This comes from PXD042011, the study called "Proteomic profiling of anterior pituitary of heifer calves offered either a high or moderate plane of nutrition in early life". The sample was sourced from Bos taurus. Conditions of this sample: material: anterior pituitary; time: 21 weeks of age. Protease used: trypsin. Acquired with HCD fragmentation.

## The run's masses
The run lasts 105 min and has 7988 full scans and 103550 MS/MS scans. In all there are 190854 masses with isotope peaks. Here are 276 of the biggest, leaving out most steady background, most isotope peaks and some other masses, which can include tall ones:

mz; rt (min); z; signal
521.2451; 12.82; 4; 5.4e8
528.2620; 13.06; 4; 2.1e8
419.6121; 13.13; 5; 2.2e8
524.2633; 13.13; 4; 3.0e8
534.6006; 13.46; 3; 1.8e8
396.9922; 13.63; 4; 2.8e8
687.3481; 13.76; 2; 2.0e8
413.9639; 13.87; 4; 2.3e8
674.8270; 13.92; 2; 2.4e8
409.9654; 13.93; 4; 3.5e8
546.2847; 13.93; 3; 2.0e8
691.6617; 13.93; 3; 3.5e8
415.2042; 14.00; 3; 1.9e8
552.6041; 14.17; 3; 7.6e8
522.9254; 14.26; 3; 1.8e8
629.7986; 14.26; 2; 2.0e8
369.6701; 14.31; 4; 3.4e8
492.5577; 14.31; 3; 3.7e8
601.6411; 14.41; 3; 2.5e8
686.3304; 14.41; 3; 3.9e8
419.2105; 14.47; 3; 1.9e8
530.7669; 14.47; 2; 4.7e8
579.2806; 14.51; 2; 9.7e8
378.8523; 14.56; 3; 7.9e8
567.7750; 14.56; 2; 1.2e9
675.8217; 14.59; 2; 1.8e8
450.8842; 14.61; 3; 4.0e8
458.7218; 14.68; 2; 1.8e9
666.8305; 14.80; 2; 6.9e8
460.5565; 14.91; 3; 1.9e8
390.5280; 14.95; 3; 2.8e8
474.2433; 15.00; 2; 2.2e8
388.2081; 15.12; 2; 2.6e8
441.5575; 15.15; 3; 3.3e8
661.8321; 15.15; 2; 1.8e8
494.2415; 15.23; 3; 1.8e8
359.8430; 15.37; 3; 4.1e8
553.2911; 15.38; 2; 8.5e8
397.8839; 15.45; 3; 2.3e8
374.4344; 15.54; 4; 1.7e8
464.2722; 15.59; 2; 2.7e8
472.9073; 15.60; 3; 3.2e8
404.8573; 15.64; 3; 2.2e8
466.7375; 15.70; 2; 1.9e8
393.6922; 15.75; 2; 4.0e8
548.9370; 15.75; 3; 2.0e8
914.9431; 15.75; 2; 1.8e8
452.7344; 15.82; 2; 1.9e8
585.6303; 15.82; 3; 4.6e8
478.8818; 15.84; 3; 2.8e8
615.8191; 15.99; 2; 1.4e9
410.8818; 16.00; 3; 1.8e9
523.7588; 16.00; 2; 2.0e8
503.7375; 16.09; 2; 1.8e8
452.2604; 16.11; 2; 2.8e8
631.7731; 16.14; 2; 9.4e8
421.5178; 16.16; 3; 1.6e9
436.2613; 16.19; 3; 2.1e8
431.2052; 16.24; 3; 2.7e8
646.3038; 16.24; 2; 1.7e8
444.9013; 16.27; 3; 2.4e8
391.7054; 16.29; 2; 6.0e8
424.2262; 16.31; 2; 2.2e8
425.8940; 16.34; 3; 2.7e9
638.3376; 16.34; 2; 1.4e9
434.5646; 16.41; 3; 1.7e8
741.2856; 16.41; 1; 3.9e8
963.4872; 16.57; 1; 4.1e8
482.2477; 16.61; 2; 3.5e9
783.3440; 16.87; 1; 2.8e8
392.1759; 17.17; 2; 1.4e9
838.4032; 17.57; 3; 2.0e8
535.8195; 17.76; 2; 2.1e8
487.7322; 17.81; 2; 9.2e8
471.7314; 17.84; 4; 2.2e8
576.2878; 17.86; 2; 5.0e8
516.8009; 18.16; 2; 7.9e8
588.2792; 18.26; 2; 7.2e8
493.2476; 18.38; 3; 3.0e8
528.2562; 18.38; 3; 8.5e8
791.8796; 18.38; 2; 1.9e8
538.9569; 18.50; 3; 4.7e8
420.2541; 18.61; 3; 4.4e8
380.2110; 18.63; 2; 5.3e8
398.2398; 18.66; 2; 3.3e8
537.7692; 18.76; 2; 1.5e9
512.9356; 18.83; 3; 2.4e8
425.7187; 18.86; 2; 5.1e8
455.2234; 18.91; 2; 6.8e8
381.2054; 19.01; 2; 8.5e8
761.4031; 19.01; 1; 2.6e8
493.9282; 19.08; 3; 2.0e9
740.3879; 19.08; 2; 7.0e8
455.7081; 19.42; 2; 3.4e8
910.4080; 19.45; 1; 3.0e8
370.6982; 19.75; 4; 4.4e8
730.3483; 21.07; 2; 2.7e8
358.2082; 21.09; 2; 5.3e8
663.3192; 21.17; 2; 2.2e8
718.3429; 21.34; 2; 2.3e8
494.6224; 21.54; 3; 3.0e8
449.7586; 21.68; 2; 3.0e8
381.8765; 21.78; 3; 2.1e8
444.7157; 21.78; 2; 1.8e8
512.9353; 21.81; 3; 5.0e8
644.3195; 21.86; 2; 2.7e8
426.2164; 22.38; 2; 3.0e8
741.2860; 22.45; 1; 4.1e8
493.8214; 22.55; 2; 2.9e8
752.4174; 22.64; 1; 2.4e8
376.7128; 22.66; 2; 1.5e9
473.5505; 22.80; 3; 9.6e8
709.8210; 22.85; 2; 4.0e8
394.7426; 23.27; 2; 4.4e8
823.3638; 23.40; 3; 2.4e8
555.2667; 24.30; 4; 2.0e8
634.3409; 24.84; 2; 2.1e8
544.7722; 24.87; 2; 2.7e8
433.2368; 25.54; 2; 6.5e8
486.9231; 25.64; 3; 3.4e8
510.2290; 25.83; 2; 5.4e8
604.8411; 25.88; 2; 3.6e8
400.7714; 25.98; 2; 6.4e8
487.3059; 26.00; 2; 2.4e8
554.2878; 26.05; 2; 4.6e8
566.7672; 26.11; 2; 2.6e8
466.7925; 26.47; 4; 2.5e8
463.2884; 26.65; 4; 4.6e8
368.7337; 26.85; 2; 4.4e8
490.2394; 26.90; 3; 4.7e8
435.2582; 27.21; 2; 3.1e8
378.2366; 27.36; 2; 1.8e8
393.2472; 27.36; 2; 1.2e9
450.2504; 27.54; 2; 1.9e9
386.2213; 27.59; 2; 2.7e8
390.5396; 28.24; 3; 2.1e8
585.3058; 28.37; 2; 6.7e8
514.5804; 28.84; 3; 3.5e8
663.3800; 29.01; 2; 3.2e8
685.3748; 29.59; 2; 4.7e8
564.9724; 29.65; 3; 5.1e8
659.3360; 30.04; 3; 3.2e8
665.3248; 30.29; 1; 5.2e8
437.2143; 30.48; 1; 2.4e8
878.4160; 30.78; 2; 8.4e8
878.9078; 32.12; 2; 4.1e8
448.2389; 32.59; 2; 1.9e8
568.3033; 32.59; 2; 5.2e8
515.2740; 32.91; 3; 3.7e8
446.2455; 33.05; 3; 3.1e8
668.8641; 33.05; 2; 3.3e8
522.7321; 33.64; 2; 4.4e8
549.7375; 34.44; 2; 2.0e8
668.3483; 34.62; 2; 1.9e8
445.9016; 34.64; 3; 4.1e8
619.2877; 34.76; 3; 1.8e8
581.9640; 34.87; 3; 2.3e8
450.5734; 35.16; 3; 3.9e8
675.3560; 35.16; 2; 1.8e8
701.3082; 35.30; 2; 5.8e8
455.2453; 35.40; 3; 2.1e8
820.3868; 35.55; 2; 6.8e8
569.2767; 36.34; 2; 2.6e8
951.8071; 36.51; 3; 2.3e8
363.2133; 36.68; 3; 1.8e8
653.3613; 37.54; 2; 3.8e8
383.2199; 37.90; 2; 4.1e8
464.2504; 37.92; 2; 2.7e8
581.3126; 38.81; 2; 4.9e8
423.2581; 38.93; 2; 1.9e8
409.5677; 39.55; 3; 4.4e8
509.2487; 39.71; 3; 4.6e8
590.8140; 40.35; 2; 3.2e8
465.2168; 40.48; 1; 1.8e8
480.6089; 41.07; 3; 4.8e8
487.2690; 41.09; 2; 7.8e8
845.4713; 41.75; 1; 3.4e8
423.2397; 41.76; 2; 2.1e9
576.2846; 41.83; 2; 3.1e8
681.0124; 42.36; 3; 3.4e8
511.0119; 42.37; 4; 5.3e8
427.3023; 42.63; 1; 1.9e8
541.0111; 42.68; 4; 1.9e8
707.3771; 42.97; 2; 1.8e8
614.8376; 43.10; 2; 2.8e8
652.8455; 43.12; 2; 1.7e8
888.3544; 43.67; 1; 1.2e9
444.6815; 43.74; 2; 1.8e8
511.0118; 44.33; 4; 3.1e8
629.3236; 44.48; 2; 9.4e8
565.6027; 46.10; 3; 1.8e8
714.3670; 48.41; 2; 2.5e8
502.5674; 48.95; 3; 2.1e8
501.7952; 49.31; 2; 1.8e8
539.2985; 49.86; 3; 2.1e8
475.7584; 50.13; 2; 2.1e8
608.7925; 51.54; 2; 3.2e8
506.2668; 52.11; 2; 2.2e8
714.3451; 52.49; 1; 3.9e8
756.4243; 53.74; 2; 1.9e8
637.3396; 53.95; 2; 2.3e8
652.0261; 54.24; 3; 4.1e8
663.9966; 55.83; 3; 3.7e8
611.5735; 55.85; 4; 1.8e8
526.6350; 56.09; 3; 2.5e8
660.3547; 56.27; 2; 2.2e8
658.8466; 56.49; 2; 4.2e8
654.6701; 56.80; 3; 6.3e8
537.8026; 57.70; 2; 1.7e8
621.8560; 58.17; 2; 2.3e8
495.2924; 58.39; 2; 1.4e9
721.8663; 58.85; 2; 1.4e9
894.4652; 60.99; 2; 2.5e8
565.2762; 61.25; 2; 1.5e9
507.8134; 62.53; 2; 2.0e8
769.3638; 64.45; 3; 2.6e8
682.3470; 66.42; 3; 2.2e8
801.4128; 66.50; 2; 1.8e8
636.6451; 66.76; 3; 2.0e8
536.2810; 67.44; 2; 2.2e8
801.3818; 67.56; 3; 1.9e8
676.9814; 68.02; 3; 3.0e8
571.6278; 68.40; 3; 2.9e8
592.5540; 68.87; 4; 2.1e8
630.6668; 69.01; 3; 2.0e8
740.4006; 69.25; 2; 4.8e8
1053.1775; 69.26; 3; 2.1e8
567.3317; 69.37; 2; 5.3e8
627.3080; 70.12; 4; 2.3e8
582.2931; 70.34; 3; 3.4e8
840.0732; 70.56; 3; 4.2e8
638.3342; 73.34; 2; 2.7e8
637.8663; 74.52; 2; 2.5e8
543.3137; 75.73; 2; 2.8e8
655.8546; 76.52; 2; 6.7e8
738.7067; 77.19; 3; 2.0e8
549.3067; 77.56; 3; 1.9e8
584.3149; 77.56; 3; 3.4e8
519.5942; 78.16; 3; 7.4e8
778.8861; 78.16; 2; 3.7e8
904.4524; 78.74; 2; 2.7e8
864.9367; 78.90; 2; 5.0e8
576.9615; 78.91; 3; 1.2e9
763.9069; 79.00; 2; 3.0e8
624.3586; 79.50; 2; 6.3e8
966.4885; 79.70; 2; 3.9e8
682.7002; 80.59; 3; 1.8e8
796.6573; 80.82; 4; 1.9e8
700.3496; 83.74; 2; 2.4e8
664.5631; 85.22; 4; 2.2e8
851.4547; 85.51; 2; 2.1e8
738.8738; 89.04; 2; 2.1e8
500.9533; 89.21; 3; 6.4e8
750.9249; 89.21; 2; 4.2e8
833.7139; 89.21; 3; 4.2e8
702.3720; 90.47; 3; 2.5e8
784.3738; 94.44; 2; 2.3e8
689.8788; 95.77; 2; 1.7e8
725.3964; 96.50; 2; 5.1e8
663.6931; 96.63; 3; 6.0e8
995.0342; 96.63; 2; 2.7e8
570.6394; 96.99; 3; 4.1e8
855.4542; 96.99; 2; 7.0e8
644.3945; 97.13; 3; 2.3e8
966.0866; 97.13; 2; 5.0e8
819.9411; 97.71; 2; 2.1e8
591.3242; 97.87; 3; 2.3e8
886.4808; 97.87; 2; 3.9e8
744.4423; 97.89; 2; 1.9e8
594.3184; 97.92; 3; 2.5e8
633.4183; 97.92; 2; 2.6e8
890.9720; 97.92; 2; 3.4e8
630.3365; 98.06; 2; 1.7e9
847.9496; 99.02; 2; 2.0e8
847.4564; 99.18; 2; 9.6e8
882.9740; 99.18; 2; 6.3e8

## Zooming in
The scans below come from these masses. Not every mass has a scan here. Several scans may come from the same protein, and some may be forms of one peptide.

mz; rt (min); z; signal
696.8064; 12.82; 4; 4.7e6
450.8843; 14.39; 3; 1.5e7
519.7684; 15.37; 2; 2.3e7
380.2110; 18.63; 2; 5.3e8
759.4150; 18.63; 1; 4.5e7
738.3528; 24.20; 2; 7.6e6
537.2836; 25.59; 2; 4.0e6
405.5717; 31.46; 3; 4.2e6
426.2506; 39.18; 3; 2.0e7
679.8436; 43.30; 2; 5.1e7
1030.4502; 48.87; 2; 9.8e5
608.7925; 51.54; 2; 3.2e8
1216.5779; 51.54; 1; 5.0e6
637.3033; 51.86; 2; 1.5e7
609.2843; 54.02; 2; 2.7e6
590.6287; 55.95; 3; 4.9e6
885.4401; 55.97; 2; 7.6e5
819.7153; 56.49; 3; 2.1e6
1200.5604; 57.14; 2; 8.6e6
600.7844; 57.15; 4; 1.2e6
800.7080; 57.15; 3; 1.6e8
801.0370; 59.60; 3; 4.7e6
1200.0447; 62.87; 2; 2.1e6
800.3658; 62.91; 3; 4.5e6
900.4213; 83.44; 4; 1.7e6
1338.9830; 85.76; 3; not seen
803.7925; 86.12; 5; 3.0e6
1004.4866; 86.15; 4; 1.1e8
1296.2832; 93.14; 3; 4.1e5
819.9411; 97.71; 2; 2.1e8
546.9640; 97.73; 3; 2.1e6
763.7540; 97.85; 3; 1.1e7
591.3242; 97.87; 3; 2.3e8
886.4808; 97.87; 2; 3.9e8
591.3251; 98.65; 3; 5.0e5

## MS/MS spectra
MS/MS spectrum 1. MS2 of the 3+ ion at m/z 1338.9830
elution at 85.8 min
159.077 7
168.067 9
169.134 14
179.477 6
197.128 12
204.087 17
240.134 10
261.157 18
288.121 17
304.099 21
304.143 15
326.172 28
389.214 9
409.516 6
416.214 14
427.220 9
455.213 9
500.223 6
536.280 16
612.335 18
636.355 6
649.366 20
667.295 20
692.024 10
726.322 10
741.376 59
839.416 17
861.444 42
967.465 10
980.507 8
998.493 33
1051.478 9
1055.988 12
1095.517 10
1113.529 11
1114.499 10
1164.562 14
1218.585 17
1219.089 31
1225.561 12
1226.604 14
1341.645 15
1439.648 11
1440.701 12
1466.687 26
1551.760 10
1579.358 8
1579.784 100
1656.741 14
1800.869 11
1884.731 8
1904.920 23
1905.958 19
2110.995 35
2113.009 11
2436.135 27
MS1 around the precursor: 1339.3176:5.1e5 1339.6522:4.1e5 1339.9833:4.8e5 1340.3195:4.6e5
Annotation:
159.077,b_2
169.134,internal-PV-CO
197.128,internal-PV
261.157,y_2
288.121,b_3
326.172,internal-PVE
389.214,y_3
416.214,b_4
455.213,internal-VEPE
536.280,y_4
612.335,b_6
649.366,y_5
667.295,internal-PVEPED
741.376,b_7
861.444,y_7
967.465,b_9
980.507,y_8-H2O
998.493,y_8
1055.988,y_18^2+
1095.517,b_10
1113.529,y_9
1218.585,y_21^2+
1219.089,y_21^2+ isotope
1226.604,y_10
1341.645,y_11
1440.701,y_12
1466.687,b_13
1551.760,y_13-H2O
1579.784,b_14
1904.920,b_17
2110.995,y_18
2113.009,b_19-H2O
2436.135,y_21
Best match: TGEKPVEPEQELEIPVEPEDISEVDLDHPDLFQNK
Confidence in the match: firm, 99%

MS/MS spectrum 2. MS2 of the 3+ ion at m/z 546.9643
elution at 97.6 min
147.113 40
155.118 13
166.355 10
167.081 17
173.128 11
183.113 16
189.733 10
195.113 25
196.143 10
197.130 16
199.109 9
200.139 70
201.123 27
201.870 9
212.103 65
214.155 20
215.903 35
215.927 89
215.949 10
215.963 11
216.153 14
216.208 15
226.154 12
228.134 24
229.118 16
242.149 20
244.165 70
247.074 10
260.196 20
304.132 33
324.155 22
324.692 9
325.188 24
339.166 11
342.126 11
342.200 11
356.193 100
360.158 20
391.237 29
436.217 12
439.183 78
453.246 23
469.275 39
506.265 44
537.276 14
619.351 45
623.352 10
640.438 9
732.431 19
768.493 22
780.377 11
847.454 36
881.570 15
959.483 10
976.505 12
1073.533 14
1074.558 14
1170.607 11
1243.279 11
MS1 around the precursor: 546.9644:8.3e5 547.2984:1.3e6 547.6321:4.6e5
Annotation:
147.113,y_1
200.139,a_2
228.134,b_2
260.196,y_2
324.155,internal-PPE
339.166,b_3-NH3
342.126,internal-PED
342.200,internal-DLI
356.193,b_3
360.158,internal-IDM
391.237,y_3
439.183,internal-PPED
469.275,b_4
506.265,y_4
537.276,y_9^2+
619.351,y_5
732.431,y_6
847.454,y_7
959.483,y_8-NH3
976.505,y_8
1170.607,y_10
Best match: NLQIPPEDLIDMLK
Confidence in the match: firm, 99%

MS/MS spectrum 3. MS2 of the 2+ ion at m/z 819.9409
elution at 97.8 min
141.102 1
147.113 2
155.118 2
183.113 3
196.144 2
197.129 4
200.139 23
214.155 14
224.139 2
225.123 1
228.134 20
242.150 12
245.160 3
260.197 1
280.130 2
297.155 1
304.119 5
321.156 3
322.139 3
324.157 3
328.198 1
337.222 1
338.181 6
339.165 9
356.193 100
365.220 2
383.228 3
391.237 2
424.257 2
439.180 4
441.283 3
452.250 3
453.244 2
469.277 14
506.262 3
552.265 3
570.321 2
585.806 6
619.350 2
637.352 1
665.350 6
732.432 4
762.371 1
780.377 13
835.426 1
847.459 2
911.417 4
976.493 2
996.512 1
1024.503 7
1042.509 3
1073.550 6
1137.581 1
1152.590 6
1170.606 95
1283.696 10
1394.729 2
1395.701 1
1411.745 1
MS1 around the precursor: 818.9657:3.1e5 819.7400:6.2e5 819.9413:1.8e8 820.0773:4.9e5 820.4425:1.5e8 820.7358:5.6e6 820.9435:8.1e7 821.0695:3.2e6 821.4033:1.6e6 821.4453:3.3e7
Same neutral mass as scan 2, at another charge and at about the same time. Shared peaks include that scan's y_2, y_3, y_4, y_5, y_6, y_7, y_8 and y_10.
Annotation:
147.113,y_1
200.139,a_2
214.155,internal-LQ-CO
228.134,b_2
242.150,internal-LQ
260.197,y_2
324.157,internal-PPE
328.198,a_3
338.181,b_3-H2O
339.165,b_3-NH3
356.193,b_3
391.237,y_3
439.180,internal-PPED
441.283,a_4
452.250,b_4-NH3
469.277,b_4
506.262,y_4
552.265,internal-PPEDL
585.806,y_10^2+
619.350,y_5
665.350,internal-PPEDLI
732.432,y_6
847.459,y_7
976.493,y_8
1073.550,y_9
1152.590,y_10-H2O
1170.606,y_10
1283.696,y_11
1394.729,y_12-NH3
1411.745,y_12
Best match: NLQIPPEDLIDMLK
Confidence in the match: firm, 99%

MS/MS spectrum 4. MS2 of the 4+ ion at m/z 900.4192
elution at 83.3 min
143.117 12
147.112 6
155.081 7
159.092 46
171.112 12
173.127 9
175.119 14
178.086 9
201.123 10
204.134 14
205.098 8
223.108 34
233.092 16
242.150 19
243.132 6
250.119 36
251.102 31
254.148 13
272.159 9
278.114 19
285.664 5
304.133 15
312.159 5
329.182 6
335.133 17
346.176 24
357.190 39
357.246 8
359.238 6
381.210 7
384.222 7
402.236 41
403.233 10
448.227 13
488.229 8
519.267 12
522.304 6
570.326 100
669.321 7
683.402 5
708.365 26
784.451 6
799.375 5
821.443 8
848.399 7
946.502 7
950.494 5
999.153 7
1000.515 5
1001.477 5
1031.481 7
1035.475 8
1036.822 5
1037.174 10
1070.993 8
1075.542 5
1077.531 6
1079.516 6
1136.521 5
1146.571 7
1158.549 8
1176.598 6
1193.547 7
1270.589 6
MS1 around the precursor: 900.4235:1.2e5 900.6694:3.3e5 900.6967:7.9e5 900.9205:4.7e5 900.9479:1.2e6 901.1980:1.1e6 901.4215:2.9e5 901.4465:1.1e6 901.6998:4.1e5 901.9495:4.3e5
Annotation:
143.117,a_2
159.092,W immonium
171.112,b_2
175.119,y_1
346.176,y_6-NH3^2+
357.190,b_3
359.238,y_3
488.229,b_4
522.304,y_4
708.365,y_6
799.375,b_7
821.443,y_7
950.494,y_8
1035.475,y_17^2+
1070.993,y_18^2+
1136.521,y_19^2+
Best match: AVWMPDVEN(+0.98)RQMAYENLNDKDQELGEYLAR
Confidence in the match: tentative, 60%
Runners-up: AVWMPDVENRQ(+0.98)MAYENLNDKDQELGEYLAR (speculative, 15%)

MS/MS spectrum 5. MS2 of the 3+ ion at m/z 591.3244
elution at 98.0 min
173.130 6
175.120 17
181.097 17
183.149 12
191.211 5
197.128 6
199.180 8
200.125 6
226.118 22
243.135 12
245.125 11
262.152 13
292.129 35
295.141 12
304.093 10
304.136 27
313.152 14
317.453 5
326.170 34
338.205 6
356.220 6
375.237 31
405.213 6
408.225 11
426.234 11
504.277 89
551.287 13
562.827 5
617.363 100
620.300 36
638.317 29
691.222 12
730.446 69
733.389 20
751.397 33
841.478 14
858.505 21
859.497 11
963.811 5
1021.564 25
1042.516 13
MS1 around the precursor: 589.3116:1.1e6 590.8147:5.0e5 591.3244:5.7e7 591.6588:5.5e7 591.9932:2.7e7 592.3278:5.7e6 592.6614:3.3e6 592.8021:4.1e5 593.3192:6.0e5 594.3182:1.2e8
Annotation:
175.120,y_1
183.149,a_2
226.118,internal-PQ
243.135,internal-IE
245.125,y_2-NH3
262.152,y_2
292.129,internal-YQ
295.141,internal-PQS-H2O
313.152,internal-PQS
326.170,b_3
338.205,internal-LIE-H2O
356.220,internal-LIE
375.237,y_3
405.213,b_4-H2O
426.234,internal-PQSI
504.277,y_4
551.287,b_5
617.363,y_5
620.300,b_6-H2O
638.317,b_6
730.446,y_6
733.389,b_7-H2O
751.397,b_7
841.478,y_7-NH3
858.505,y_7
1021.564,y_8
1042.516,b_9
Best match: PLDPQSIYQLIEISR
Confidence in the match: firm, 99%

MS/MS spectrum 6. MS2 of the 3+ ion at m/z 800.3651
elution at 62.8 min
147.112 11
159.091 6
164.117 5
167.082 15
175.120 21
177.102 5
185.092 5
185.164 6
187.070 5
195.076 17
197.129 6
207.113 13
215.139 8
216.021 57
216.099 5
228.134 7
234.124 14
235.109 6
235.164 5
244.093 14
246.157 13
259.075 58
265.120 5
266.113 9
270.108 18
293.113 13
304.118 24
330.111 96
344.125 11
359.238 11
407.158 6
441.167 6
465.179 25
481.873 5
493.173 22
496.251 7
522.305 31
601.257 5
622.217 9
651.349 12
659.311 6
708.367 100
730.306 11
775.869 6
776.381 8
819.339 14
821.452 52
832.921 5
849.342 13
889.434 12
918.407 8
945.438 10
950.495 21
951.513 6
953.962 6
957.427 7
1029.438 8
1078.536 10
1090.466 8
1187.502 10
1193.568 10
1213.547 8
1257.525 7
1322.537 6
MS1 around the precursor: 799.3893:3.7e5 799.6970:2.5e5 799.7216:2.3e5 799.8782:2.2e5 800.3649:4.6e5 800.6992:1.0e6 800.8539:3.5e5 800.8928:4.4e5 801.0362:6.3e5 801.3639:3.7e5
Annotation:
175.120,y_1
187.070,internal-GE
195.076,b_2-CH4SO
207.113,internal-AY-CO
216.099,internal-EN-CO
228.134,internal-NL
235.109,internal-AY
244.093,internal-EN
246.157,y_2
259.075,b_2
265.120,internal-YE-CO
266.113,b_3-CH4SO
293.113,internal-YE
330.111,b_3
359.238,y_3
407.158,internal-YEN
465.179,a_4
493.173,b_4
522.305,y_4
622.217,b_5
651.349,y_5
708.367,y_6
775.869,y_13^2+
821.452,y_7
849.342,b_7
889.434,y_15^2+
945.438,y_16-NH3^2+
950.495,y_8
953.962,y_16^2+
1078.536,y_9
1193.568,y_10
Best match: (-17.03)-QM(+15.99)AYENLNDKDQELGEYLAR
Confidence in the match: firm, 99%

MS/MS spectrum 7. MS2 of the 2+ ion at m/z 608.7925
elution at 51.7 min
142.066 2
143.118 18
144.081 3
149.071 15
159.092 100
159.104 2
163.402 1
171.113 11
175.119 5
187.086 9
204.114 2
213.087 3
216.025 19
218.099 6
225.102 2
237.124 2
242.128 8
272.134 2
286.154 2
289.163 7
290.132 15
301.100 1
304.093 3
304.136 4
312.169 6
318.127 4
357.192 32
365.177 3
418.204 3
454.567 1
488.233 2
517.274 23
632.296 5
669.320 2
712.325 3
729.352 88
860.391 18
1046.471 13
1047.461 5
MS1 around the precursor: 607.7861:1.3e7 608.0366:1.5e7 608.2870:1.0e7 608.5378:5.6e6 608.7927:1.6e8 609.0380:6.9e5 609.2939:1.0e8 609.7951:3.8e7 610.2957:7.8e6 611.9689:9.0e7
Annotation:
143.118,a_2
159.092,W immonium
171.113,b_2
175.119,y_1
213.087,internal-PD
272.134,y_2-NH3
286.154,internal-VW
289.163,y_2
290.132,internal-WM-CO
318.127,internal-WM
357.192,b_3
365.177,y_6^2+
418.204,y_3
488.233,b_4
517.274,y_4
632.296,y_5
712.325,y_6-NH3
729.352,y_6
860.391,y_7
1046.471,y_8
Best match: AVWMPDVENR
Confidence in the match: firm, 99%

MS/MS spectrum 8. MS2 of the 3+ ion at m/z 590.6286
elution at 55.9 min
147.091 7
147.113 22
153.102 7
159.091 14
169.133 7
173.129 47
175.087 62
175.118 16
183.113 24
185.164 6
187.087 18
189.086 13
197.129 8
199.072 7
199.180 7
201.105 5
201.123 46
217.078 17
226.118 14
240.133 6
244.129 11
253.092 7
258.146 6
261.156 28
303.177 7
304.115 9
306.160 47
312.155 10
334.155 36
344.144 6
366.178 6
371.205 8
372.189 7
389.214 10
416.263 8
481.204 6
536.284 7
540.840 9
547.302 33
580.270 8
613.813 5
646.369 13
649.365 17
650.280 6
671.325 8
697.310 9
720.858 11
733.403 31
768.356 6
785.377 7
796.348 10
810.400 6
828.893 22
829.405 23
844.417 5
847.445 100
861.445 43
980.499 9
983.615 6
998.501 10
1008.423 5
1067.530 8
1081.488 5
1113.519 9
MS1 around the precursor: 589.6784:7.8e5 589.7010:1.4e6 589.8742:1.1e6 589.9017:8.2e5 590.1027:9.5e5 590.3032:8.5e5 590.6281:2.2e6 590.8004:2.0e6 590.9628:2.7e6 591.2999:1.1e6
Compared with scan 1, the neutral mass is about 2245.06 Da lighter. Recurring here: that scan's y_2, y_3, y_4, y_5, y_7, y_8 and y_9.
Annotation:
147.113,y_1
173.129,a_2
183.113,b_2-H2O
201.123,b_2
244.129,y_2-NH3
261.156,y_2
312.155,b_3-H2O
344.144,internal-EVD
366.178,internal-LDH
371.205,y_3-H2O
372.189,y_3-NH3
389.214,y_3
481.204,internal-DLDH
536.284,y_4
613.813,y_10^2+
649.365,y_5
671.325,y_11^2+
720.858,y_12^2+
785.377,y_13^2+
828.893,y_14^2+
844.417,y_7-NH3
861.445,y_7
980.499,y_8-H2O
998.501,y_8
1113.519,y_9
Best match: ISEVDLDHPDLFQNK
Confidence in the match: firm, 99%

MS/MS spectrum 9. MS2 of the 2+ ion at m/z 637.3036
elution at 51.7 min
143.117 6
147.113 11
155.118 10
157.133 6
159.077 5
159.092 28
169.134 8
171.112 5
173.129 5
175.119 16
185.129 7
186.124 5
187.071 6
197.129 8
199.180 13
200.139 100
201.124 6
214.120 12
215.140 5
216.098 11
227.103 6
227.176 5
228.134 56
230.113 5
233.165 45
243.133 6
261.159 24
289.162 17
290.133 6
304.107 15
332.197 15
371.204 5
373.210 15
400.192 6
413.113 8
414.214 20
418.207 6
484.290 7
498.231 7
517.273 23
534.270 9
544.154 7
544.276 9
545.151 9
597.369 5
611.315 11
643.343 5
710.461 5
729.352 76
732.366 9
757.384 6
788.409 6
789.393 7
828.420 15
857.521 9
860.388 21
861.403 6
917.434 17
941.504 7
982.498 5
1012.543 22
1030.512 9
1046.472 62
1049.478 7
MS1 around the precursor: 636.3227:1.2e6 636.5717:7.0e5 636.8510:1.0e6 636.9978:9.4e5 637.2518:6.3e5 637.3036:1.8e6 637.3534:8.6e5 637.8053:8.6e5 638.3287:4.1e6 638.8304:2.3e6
Compared with scan 7, the neutral mass is about 57.02 Da heavier. Recurring here: scan 7's y_1, y_2, y_3, y_4, y_6, y_7 and y_8. Shifted by that mass: scan 7's b_2 to 228.134, b_3 to 414.214.
Annotation:
159.092,W immonium
175.119,y_1
200.139,a_2
228.134,b_2
289.162,y_2
400.192,y_3-H2O
414.214,b_3
418.207,y_3
517.273,y_4
729.352,y_6
860.388,y_7
1046.472,y_8
Best match: (+57.02)-AVWMPDVENR
Confidence in the match: fair, 70%

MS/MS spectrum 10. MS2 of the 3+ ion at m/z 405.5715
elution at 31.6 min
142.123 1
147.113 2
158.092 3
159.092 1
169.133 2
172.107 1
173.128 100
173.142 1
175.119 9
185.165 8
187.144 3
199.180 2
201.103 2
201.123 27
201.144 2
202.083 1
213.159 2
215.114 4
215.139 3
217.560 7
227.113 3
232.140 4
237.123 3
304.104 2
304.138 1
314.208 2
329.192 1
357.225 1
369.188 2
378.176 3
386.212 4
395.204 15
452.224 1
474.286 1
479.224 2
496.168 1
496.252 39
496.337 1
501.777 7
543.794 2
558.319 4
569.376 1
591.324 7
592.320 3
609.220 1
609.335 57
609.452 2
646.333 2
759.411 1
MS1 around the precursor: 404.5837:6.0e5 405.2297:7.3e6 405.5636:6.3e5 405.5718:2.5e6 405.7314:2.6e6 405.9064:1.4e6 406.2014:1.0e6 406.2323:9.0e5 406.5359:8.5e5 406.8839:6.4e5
Annotation:
158.092,y_1-NH3
175.119,y_1
185.165,a_2
213.159,b_2
215.114,y_2-NH3
232.140,y_2
329.192,y_3
369.188,y_4-NH3
386.212,y_4
501.777,y_9^2+
558.319,y_10^2+
569.376,b_5
646.333,y_6
759.411,y_7
Best match: VLSRLPYGPGR
Confidence in the match: good, 90%

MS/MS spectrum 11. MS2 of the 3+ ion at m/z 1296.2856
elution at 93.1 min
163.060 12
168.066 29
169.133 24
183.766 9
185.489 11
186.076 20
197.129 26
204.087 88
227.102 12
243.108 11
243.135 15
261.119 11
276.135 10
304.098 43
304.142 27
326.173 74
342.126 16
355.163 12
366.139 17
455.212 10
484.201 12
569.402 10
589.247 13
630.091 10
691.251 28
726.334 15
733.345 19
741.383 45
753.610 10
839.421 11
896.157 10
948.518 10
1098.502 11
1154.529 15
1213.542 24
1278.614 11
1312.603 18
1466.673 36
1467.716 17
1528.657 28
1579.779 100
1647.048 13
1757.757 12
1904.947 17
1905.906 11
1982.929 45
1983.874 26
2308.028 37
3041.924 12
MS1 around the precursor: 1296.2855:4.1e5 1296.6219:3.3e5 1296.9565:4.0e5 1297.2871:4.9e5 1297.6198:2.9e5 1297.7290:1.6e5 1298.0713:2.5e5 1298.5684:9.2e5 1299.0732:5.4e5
Against scan 1, the neutral mass is about 128.09 Da lighter. The peaks in common include scan 1's b_7, b_13, b_14 and b_17. Shifted by that mass: that scan's y_3 to 261.119 (y_2 here), y_7 to 733.345 (y_6 here), y_10 to 1098.502 (y_9 here), y_11 to 1213.542 (y_10 here), y_12 to 1312.603 (y_11 here).
Annotation:
243.108,y_2-H2O
261.119,y_2
342.126,internal-PED
455.212,internal-VEPE
484.201,internal-EPEQ
733.345,y_6
741.383,b_7
1098.502,y_9
1154.529,y_20^2+
1213.542,y_10
1312.603,y_11
1466.673,b_13
1579.779,b_14
1904.947,b_17
1982.929,y_17
2308.028,y_20
Best match: TGEKPVEPEQELEIPVEPEDISEVDLDHPDLFQN
Confidence in the match: good, 90%

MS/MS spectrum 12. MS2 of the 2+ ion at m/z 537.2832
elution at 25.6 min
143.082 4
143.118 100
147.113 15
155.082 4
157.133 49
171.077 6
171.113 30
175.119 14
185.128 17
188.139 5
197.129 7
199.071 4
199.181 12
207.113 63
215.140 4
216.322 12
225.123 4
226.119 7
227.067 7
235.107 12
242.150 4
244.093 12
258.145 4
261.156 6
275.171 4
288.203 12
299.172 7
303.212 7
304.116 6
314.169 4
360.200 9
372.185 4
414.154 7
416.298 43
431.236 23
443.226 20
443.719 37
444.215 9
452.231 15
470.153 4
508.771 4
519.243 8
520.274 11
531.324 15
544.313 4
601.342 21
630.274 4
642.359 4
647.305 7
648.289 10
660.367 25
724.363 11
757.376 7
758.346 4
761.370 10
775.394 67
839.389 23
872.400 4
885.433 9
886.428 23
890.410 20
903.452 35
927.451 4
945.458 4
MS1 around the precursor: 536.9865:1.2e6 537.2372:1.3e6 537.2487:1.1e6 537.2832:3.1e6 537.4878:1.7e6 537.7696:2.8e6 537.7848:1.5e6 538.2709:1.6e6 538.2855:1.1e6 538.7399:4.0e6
Annotation:
143.118,a_2
147.113,y_1
171.113,b_2
242.150,internal-LQ
244.093,internal-QD
299.172,b_3
303.212,y_2
416.298,y_3
443.226,y_7-H2O^2+
443.719,y_7-NH3^2+
452.231,y_7^2+
508.771,y_8^2+
531.324,y_4
642.359,y_5-H2O
660.367,y_5
775.394,y_6
885.433,y_7-H2O
886.428,y_7-NH3
903.452,y_7
927.451,b_8
Best match: GLQDEDLRK
Confidence in the match: firm, 99%

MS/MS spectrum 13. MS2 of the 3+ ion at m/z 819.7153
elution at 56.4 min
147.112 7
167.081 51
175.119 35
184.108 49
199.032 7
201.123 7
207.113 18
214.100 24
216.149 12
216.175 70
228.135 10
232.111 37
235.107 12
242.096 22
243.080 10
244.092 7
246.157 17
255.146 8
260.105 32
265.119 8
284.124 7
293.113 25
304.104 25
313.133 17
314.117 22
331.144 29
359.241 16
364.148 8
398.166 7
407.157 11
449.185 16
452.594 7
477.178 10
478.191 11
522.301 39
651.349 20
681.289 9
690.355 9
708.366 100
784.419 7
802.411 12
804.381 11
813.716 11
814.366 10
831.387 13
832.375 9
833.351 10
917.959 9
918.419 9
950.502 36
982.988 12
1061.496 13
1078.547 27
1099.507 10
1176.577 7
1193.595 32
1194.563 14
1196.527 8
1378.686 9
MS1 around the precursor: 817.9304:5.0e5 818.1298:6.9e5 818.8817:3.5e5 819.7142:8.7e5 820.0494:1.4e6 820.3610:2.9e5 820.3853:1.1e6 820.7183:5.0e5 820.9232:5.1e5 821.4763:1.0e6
Relative to scan 6, the neutral mass is about 58.05 Da heavier. Shared peaks include that scan's y_1, y_2, y_3, y_4, y_5, y_6, y_8 and y_9.
Annotation:
175.119,y_1
207.113,internal-AY-CO
228.135,internal-NL
232.111,a_2
235.107,internal-AY
242.096,b_2-H2O
243.080,b_2-NH3
244.092,internal-EN
246.157,y_2
260.105,b_2
265.119,internal-YE-CO
293.113,internal-YE
313.133,b_3-H2O
314.117,b_3-NH3
331.144,b_3
359.241,y_3
364.148,internal-AYE
407.157,internal-YEN
477.178,b_4-NH3
478.191,internal-AYEN
522.301,y_4
651.349,y_5
681.289,b_11-H2O^2+
690.355,y_6-H2O
708.366,y_6
804.381,y_13^2+
813.716,prec-H2O^3+
832.375,b_7-H2O
833.351,b_7-NH3
917.959,y_15^2+
950.502,y_8
1078.547,y_9
1099.507,y_18^2+
1193.595,y_10
1378.686,y_11
Best match: QMAYENLNDK(+57.02)DQELGEYLAR
Confidence in the match: good, 85%

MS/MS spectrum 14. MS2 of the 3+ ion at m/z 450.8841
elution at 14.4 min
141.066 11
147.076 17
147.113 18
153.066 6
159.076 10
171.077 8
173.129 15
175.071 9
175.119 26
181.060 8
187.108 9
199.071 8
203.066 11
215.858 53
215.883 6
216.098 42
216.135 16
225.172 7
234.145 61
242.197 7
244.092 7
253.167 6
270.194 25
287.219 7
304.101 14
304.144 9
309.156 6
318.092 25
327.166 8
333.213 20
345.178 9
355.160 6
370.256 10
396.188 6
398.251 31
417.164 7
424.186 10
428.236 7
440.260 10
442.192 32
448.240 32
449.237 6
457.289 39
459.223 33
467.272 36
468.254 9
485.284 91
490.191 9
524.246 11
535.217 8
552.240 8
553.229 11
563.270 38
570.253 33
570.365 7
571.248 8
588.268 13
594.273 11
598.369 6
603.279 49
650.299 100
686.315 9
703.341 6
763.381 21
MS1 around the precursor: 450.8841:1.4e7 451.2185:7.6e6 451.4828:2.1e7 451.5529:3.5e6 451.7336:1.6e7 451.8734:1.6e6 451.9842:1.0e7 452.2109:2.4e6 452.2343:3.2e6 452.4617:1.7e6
Annotation:
147.113,y_1
199.071,b_2-H2O
216.135,y_2-H2O
234.145,y_2
318.092,internal-SDD
327.166,b_3-H2O
333.213,y_3
345.178,b_3
417.164,internal-SDDV
442.192,b_4-H2O
448.240,y_4
459.223,internal-SKDQ
563.270,y_5
570.253,b_5-H2O
588.268,b_5
650.299,y_6
763.381,y_7
Best match: ESKDQLSDDVSK
Confidence in the match: firm, 99%

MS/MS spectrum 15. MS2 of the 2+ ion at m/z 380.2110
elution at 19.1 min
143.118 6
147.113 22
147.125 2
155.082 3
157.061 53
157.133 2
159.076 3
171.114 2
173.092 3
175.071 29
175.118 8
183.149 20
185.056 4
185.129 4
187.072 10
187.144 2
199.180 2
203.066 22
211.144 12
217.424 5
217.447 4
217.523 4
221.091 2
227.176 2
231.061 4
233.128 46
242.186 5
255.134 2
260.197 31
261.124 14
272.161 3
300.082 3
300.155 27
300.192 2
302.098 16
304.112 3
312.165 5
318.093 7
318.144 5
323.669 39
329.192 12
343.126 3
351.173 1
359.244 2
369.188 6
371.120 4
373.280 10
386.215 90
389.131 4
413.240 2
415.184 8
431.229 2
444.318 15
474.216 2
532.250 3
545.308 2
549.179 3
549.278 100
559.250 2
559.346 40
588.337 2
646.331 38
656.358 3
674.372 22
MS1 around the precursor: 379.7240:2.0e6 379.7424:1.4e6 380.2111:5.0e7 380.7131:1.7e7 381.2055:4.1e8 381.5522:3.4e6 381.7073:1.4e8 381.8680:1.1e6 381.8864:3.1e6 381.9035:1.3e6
Relative to scan 10, this peptide measures about 455.29 Da lighter. Recurring here: scan 10's y_1, y_3, y_4 and y_6.
Annotation:
155.082,internal-GP
175.118,y_1
183.149,a_2
211.144,b_2
221.091,internal-YG
233.128,internal-PY-CO
261.124,internal-PY
312.165,y_3-NH3
318.144,internal-PYG
323.669,y_6^2+
329.192,y_3
369.188,y_4-NH3
386.215,y_4
431.229,b_4
532.250,y_5-NH3
549.278,y_5
646.331,y_6
Best match: LPYGPGR
Confidence in the match: firm, 99%
Likely also present: SDDALLK, 2+, precursor 381.21. Ions: y_1 147.113, b_2 203.066, y_2 260.197, b_3 318.093, y_3 373.280, b_4 389.131, y_4 444.318, y_5 559.346, y_6 674.372

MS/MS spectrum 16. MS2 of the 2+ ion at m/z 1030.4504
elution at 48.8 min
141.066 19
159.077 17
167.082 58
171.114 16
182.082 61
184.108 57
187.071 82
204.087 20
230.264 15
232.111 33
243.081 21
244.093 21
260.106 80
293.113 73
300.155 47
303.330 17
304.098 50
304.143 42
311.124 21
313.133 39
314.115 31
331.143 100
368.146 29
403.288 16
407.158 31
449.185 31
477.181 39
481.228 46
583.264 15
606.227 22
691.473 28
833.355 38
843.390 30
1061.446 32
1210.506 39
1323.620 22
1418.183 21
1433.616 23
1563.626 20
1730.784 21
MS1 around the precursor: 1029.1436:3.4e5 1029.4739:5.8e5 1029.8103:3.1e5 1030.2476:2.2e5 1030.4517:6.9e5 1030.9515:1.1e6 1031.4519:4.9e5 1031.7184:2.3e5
Against scan 13, this peptide measures about 397.24 Da lighter. Recurring here: that scan's b_2 and b_3. Shifted by that mass: that scan's y_6 to 311.124 (y_2 here).
Annotation:
159.077,internal-GE-CO
171.114,internal-LG
182.082,y_1
187.071,internal-GE
232.111,a_2
243.081,b_2-NH3
244.093,internal-EN
260.106,b_2
293.113,y_2-H2O
300.155,internal-ELG
311.124,y_2
313.133,b_3-H2O
314.115,b_3-NH3
331.143,b_3
368.146,y_3
407.158,internal-YEN
477.181,b_4-NH3
481.228,y_4
606.227,b_5-NH3
833.355,b_7-NH3
1061.446,b_9-H2O
1323.620,y_11
1433.616,b_12-NH3
Best match: QMAYENLNDKDQELGEY
Confidence in the match: firm, 99%

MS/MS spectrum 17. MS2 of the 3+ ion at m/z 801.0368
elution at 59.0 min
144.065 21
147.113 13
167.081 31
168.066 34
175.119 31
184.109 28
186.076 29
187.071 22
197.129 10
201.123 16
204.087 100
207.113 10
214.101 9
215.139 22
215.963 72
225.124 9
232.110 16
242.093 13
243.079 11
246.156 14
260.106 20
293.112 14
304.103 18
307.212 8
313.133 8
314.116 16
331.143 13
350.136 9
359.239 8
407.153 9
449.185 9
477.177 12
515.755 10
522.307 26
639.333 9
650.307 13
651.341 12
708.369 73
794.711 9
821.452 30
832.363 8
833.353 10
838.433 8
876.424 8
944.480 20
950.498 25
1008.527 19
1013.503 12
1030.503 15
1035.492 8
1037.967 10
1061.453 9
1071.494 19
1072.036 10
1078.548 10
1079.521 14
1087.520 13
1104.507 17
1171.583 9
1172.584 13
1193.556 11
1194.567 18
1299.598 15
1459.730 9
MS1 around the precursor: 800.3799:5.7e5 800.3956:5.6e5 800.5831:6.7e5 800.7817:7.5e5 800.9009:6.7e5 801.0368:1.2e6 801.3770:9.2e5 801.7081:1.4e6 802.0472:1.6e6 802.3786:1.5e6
Compared with scan 13, this peptide measures about 56.04 Da lighter. The peaks in common include that scan's b_3, y_1, y_2, y_3, y_4, y_5, y_6 and y_8. Shifted by that mass, divided by the ion's charge: scan 13's y_18^2+ to 1071.494.
Annotation:
175.119,y_1
232.110,a_2
242.093,b_2-H2O
243.079,b_2-NH3
246.156,y_2
260.106,b_2
313.133,b_3-H2O
314.116,b_3-NH3
331.143,b_3
350.136,internal-GEY
359.239,y_3
407.153,internal-YEN
477.177,b_4-NH3
522.307,y_4
651.341,y_5
708.369,y_6
821.452,y_7
832.363,b_7-H2O
833.353,b_7-NH3
950.498,y_8
1071.494,y_18^2+
1079.521,y_9
1194.567,y_10
Best match: QMAYENLNDKDQ(+0.98)ELGEYLAR
Confidence in the match: tentative, 60%
Runners-up: QMAYENLN(+0.98)DKDQELGEYLAR (speculative, 30%)

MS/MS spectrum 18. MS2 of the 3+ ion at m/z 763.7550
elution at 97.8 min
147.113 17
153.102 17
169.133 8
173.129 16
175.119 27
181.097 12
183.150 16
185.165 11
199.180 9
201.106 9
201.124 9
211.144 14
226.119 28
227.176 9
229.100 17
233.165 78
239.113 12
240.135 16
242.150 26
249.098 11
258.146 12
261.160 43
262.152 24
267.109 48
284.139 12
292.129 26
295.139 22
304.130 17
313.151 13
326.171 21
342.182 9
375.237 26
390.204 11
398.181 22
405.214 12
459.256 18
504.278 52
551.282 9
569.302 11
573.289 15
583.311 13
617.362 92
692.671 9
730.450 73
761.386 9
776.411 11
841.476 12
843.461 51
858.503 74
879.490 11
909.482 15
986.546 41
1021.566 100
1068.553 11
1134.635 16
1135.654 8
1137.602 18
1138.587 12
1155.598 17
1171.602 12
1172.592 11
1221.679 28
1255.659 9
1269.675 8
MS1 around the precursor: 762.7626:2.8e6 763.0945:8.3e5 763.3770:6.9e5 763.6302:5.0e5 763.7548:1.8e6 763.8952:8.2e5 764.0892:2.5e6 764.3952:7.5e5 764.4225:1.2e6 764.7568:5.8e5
Against scan 5, the neutral mass is about 517.29 Da heavier. Shared peaks include scan 5's y_1, y_2, y_3, y_4, y_5, y_6, y_7 and y_8. Moved by the same mass: that scan's b_3 to 843.461 (b_7 here), b_6 to 1155.598 (b_10 here).
Annotation:
173.129,internal-SI-CO
175.119,y_1
183.150,internal-PL-CO
199.180,internal-LI-CO
201.124,internal-SI
211.144,internal-PL
226.119,internal-PQ
227.176,internal-LI
233.165,a_2
240.135,internal-EK-H2O
242.150,internal-QL
258.146,internal-EK
261.160,b_2
262.152,y_2
292.129,internal-YQ
295.139,internal-PQS-H2O
313.151,internal-PQS
326.171,internal-PLD
375.237,y_3
390.204,b_3
405.214,internal-FEK
504.278,y_4
551.282,internal-PLDPQ
569.302,b_10-H2O^2+
617.362,y_5
730.450,y_6
841.476,y_7-NH3
843.461,b_7
858.503,y_7
1021.566,y_8
1068.553,b_9
1134.635,y_9
1137.602,b_10-H2O
1138.587,b_10-NH3
1155.598,b_10
1221.679,y_10
Best match: LFEKPLDPQSIYQLIEISR
Confidence in the match: firm, 99%

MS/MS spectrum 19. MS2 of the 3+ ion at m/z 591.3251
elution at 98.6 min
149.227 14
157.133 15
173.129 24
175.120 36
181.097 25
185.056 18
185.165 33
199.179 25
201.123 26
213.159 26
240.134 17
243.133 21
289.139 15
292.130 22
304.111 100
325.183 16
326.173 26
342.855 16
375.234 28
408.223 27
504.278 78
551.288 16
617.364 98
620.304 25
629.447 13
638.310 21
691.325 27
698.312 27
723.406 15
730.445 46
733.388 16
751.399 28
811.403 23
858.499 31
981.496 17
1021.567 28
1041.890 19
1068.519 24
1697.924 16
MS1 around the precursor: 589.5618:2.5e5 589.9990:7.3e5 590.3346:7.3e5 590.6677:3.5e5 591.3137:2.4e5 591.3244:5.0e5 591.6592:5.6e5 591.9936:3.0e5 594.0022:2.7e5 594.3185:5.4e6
The same precursor as scan 5. Shared peaks include that scan's b_7, y_1, y_3, y_4, y_5, y_6, y_7 and y_8.
Annotation:
173.129,internal-SI-CO
175.120,y_1
201.123,internal-SI
243.133,internal-IE
292.130,internal-YQ
326.173,b_3
375.234,y_3
504.278,y_4
551.288,b_5
617.364,y_5
620.304,b_6-H2O
638.310,b_6
723.406,a_7
730.445,y_6
733.388,b_7-H2O
751.399,b_7
858.499,y_7
1021.567,y_8
Best match: PLDPQSIYQLIEISR
Confidence in the match: firm, 99%

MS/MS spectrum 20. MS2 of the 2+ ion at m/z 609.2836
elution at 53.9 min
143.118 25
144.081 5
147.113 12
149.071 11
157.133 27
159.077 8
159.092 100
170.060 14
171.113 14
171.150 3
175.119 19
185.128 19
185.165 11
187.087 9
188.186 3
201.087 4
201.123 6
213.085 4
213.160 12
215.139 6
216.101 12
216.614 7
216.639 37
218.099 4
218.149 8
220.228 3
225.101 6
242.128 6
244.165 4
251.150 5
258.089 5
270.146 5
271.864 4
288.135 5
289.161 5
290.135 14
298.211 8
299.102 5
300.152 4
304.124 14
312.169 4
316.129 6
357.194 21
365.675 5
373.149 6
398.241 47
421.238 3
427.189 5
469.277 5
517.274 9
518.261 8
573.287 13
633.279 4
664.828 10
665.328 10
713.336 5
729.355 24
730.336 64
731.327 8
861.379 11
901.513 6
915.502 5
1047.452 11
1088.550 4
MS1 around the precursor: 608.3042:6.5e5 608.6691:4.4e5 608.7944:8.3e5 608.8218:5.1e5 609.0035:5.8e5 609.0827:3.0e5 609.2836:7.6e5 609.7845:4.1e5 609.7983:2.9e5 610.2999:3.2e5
Relative to scan 7, this peptide measures about 0.98 Da heavier. Shared peaks include that scan's b_2, b_3 and y_1. Moved by the same mass, divided by the ion's charge: that scan's y_4 to 518.261, y_5 to 633.279, y_6 to 730.336, y_6^2+ to 365.675, y_7 to 861.379.
Annotation:
143.118,a_2
159.092,W immonium
171.113,b_2
175.119,y_1
357.194,b_3
365.675,y_6^2+
518.261,y_4
633.279,y_5
730.336,y_6
861.379,y_7
1047.452,y_8
Best match: AVWMPDVEN(+0.98)R
Confidence in the match: tentative, 50%

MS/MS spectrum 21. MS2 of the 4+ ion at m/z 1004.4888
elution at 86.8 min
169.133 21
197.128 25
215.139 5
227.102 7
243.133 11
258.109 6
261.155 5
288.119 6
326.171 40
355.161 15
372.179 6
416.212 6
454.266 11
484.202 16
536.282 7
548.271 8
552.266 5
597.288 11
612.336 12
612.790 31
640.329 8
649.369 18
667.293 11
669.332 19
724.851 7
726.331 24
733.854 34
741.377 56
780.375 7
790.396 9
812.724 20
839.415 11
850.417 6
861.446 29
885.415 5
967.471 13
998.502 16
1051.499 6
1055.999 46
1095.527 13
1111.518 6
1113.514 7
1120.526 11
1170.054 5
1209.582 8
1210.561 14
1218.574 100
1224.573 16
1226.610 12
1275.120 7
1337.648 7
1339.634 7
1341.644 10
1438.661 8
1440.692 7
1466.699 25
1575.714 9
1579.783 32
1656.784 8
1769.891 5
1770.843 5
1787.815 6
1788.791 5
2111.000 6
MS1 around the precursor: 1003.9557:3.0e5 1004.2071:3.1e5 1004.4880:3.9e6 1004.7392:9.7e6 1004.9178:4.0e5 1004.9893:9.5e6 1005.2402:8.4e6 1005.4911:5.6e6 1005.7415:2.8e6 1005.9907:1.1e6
The same neutral mass as scan 1, in a different charge state. The peaks in common include scan 1's y_5, y_7, y_8, y_10, y_11, y_18, y_18^2+ and y_21^2+.
Annotation:
169.133,internal-PV-CO
197.128,internal-PV
215.139,internal-EL-CO
227.102,internal-EP
243.133,internal-EL
258.109,internal-EQ
261.155,y_2
288.119,b_3
326.171,internal-PVE
355.161,internal-PEQ
372.179,internal-ELE
416.212,b_4
454.266,internal-EKPV
484.202,internal-EPEQ
536.282,y_4
548.271,b_10^2+
552.266,internal-PVEPE
597.288,internal-PEQEL
612.336,b_6
612.790,b_11^2+
649.369,y_5
667.293,internal-PVEPED
669.332,b_12^2+
724.851,b_13-H2O^2+
726.331,internal-PEQELE
733.854,b_13^2+
741.377,b_7
780.375,y_20^3+
790.396,b_14^2+
812.724,y_21^3+
850.417,y_22^3+
861.446,y_7
967.471,b_9
998.502,y_8
1055.999,y_18^2+
1095.527,b_10
1111.518,y_19-H2O^2+
1120.526,y_19^2+
1170.054,y_20^2+
1209.582,b_32^3+
1218.574,y_21^2+
1224.573,b_11
1226.610,y_10
1275.120,y_22^2+
1337.648,b_12
1339.634,y_23^2+
1341.644,y_11
1466.699,b_13
1579.783,b_14
1656.784,y_14
2111.000,y_18
Best match: TGEKPVEPEQELEIPVEPEDISEVDLDHPDLFQNK
Confidence in the match: firm, 99%

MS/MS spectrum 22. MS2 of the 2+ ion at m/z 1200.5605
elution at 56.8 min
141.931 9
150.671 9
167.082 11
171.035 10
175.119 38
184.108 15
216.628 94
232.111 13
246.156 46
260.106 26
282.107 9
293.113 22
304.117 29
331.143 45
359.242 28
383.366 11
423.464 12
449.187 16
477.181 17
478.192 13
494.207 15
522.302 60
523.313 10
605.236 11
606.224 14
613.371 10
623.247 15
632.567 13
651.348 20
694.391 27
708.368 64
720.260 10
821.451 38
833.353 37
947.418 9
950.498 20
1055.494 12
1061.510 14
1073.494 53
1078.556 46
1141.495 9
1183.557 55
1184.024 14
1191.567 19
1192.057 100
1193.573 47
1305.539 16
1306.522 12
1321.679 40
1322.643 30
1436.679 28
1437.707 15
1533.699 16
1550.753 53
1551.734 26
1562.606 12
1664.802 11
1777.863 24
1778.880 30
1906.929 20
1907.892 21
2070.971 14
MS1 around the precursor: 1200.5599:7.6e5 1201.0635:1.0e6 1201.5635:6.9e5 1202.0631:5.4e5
Relative to scan 13, the neutral mass is about 57.02 Da lighter. Shared peaks include that scan's y_2, y_3, y_4, y_5, y_6, y_8, y_9 and y_10. Moved by the same mass: that scan's y_11 to 1321.679.
Annotation:
175.119,y_1
232.111,a_2
246.156,y_2
260.106,b_2
293.113,internal-YE
331.143,b_3
359.242,y_3
477.181,b_4-NH3
478.192,internal-AYEN
494.207,b_4
522.302,y_4
605.236,b_5-H2O
606.224,b_5-NH3
623.247,b_5
651.348,y_5
708.368,y_6
720.260,b_6-NH3
821.451,y_7
833.353,b_7-NH3
950.498,y_8
1061.510,y_9-NH3
1078.556,y_9
1191.567,prec-H2O^2+
1192.057,prec-NH3^2+
1193.573,y_10
1305.539,b_11-NH3
1321.679,y_11
1436.679,y_12
1533.699,y_13-NH3
1550.753,y_13
1777.863,y_15
1778.880,y_15 isotope
1906.929,y_16
Best match: QMAYENLNDKDQELGEYLAR
Confidence in the match: firm, 99%

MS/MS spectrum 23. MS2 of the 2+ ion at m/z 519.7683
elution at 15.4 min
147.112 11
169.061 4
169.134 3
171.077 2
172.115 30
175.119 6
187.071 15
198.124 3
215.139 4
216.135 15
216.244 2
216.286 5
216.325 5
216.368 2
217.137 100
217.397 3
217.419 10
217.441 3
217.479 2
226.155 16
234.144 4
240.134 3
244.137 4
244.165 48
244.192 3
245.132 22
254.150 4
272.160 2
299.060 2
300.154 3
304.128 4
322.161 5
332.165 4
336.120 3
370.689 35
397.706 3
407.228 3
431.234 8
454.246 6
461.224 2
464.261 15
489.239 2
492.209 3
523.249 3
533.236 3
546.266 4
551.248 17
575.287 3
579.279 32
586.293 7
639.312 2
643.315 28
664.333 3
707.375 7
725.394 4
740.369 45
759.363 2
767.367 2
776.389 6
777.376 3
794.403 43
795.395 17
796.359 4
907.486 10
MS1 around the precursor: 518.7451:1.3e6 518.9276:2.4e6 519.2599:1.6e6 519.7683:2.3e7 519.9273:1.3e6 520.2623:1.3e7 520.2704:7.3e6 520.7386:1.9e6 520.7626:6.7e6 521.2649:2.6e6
Annotation:
147.112,y_1
198.124,internal-SK-H2O
216.135,internal-SK
217.137,a_2
226.155,y_2-H2O
244.165,y_2
245.132,b_2
332.165,b_3
336.120,internal-N(+0.98)GY
397.706,y_7^2+
407.228,y_3
454.246,y_8^2+
575.287,b_5
579.279,y_5
707.375,y_6
776.389,y_7-H2O
777.376,y_7-NH3
794.403,y_7
907.486,y_8
Best match: MLSKN(+0.98)GYPK
Confidence in the match: firm, 99%

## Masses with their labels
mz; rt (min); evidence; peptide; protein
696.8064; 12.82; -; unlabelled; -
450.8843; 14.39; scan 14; ESKDQLSDDVSK; SCG2
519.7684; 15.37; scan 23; MLSKN(+0.98)GYPK; SCG2
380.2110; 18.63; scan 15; LPYGPGR; SCG2
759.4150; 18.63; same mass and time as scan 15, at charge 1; LPYGPGR; SCG2
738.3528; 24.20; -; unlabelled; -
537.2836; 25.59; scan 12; GLQDEDLRK; SCG2
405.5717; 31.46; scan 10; VLSRLPYGPGR; SCG2
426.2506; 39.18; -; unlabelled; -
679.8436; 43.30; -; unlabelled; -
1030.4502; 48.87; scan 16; QMAYENLNDKDQELGEY; SCG2
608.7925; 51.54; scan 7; AVWMPDVENR; SCG2
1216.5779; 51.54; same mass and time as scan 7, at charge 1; AVWMPDVENR; SCG2
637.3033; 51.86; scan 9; (+57.02)-AVWMPDVENR (uncertain); SCG2, if the peptide is right
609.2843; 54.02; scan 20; AVWMPDVEN(+0.98)R (uncertain); SCG2, if the peptide is right
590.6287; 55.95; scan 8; ISEVDLDHPDLFQNK; SCG2
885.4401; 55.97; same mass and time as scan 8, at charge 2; ISEVDLDHPDLFQNK; SCG2
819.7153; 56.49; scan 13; QMAYENLNDK(+57.02)DQELGEYLAR; SCG2
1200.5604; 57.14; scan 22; QMAYENLNDKDQELGEYLAR; SCG2
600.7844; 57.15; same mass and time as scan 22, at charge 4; QMAYENLNDKDQELGEYLAR; SCG2
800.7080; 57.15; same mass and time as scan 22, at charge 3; QMAYENLNDKDQELGEYLAR; SCG2
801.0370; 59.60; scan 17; QMAYENLNDKDQ(+0.98)ELGEYLAR (site uncertain); SCG2
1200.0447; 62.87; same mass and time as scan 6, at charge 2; (-17.03)-QM(+15.99)AYENLNDKDQELGEYLAR; SCG2
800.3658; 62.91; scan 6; (-17.03)-QM(+15.99)AYENLNDKDQELGEYLAR; SCG2
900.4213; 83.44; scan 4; AVWMPDVEN(+0.98)RQMAYENLNDKDQELGEYLAR (uncertain); SCG2, if the peptide is right
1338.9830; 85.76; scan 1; TGEKPVEPEQELEIPVEPEDISEVDLDHPDLFQNK; SCG2
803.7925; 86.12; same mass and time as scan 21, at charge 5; TGEKPVEPEQELEIPVEPEDISEVDLDHPDLFQNK; SCG2
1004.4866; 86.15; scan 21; TGEKPVEPEQELEIPVEPEDISEVDLDHPDLFQNK; SCG2
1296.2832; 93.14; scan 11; TGEKPVEPEQELEIPVEPEDISEVDLDHPDLFQN; SCG2
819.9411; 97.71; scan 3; NLQIPPEDLIDMLK; SCG2
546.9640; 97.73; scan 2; NLQIPPEDLIDMLK; SCG2
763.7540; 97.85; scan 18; LFEKPLDPQSIYQLIEISR; SCG2
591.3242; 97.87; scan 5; PLDPQSIYQLIEISR; SCG2
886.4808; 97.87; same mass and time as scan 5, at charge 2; PLDPQSIYQLIEISR; SCG2
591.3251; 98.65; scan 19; PLDPQSIYQLIEISR; SCG2

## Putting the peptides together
- Scans 1, 2, 3, 5, 6, 7, 8, 10, 11, 12, 13, 14, 15, 16, 17, 18, 19, 21, 22 and 23: 14 peptides of Secretogranin-2 (SCG2, P20616). These scans cover residues 288-308, 337-413, 458-468 and 477-506 of its 613 residues. Scans 4, 9 and 20 may belong here too.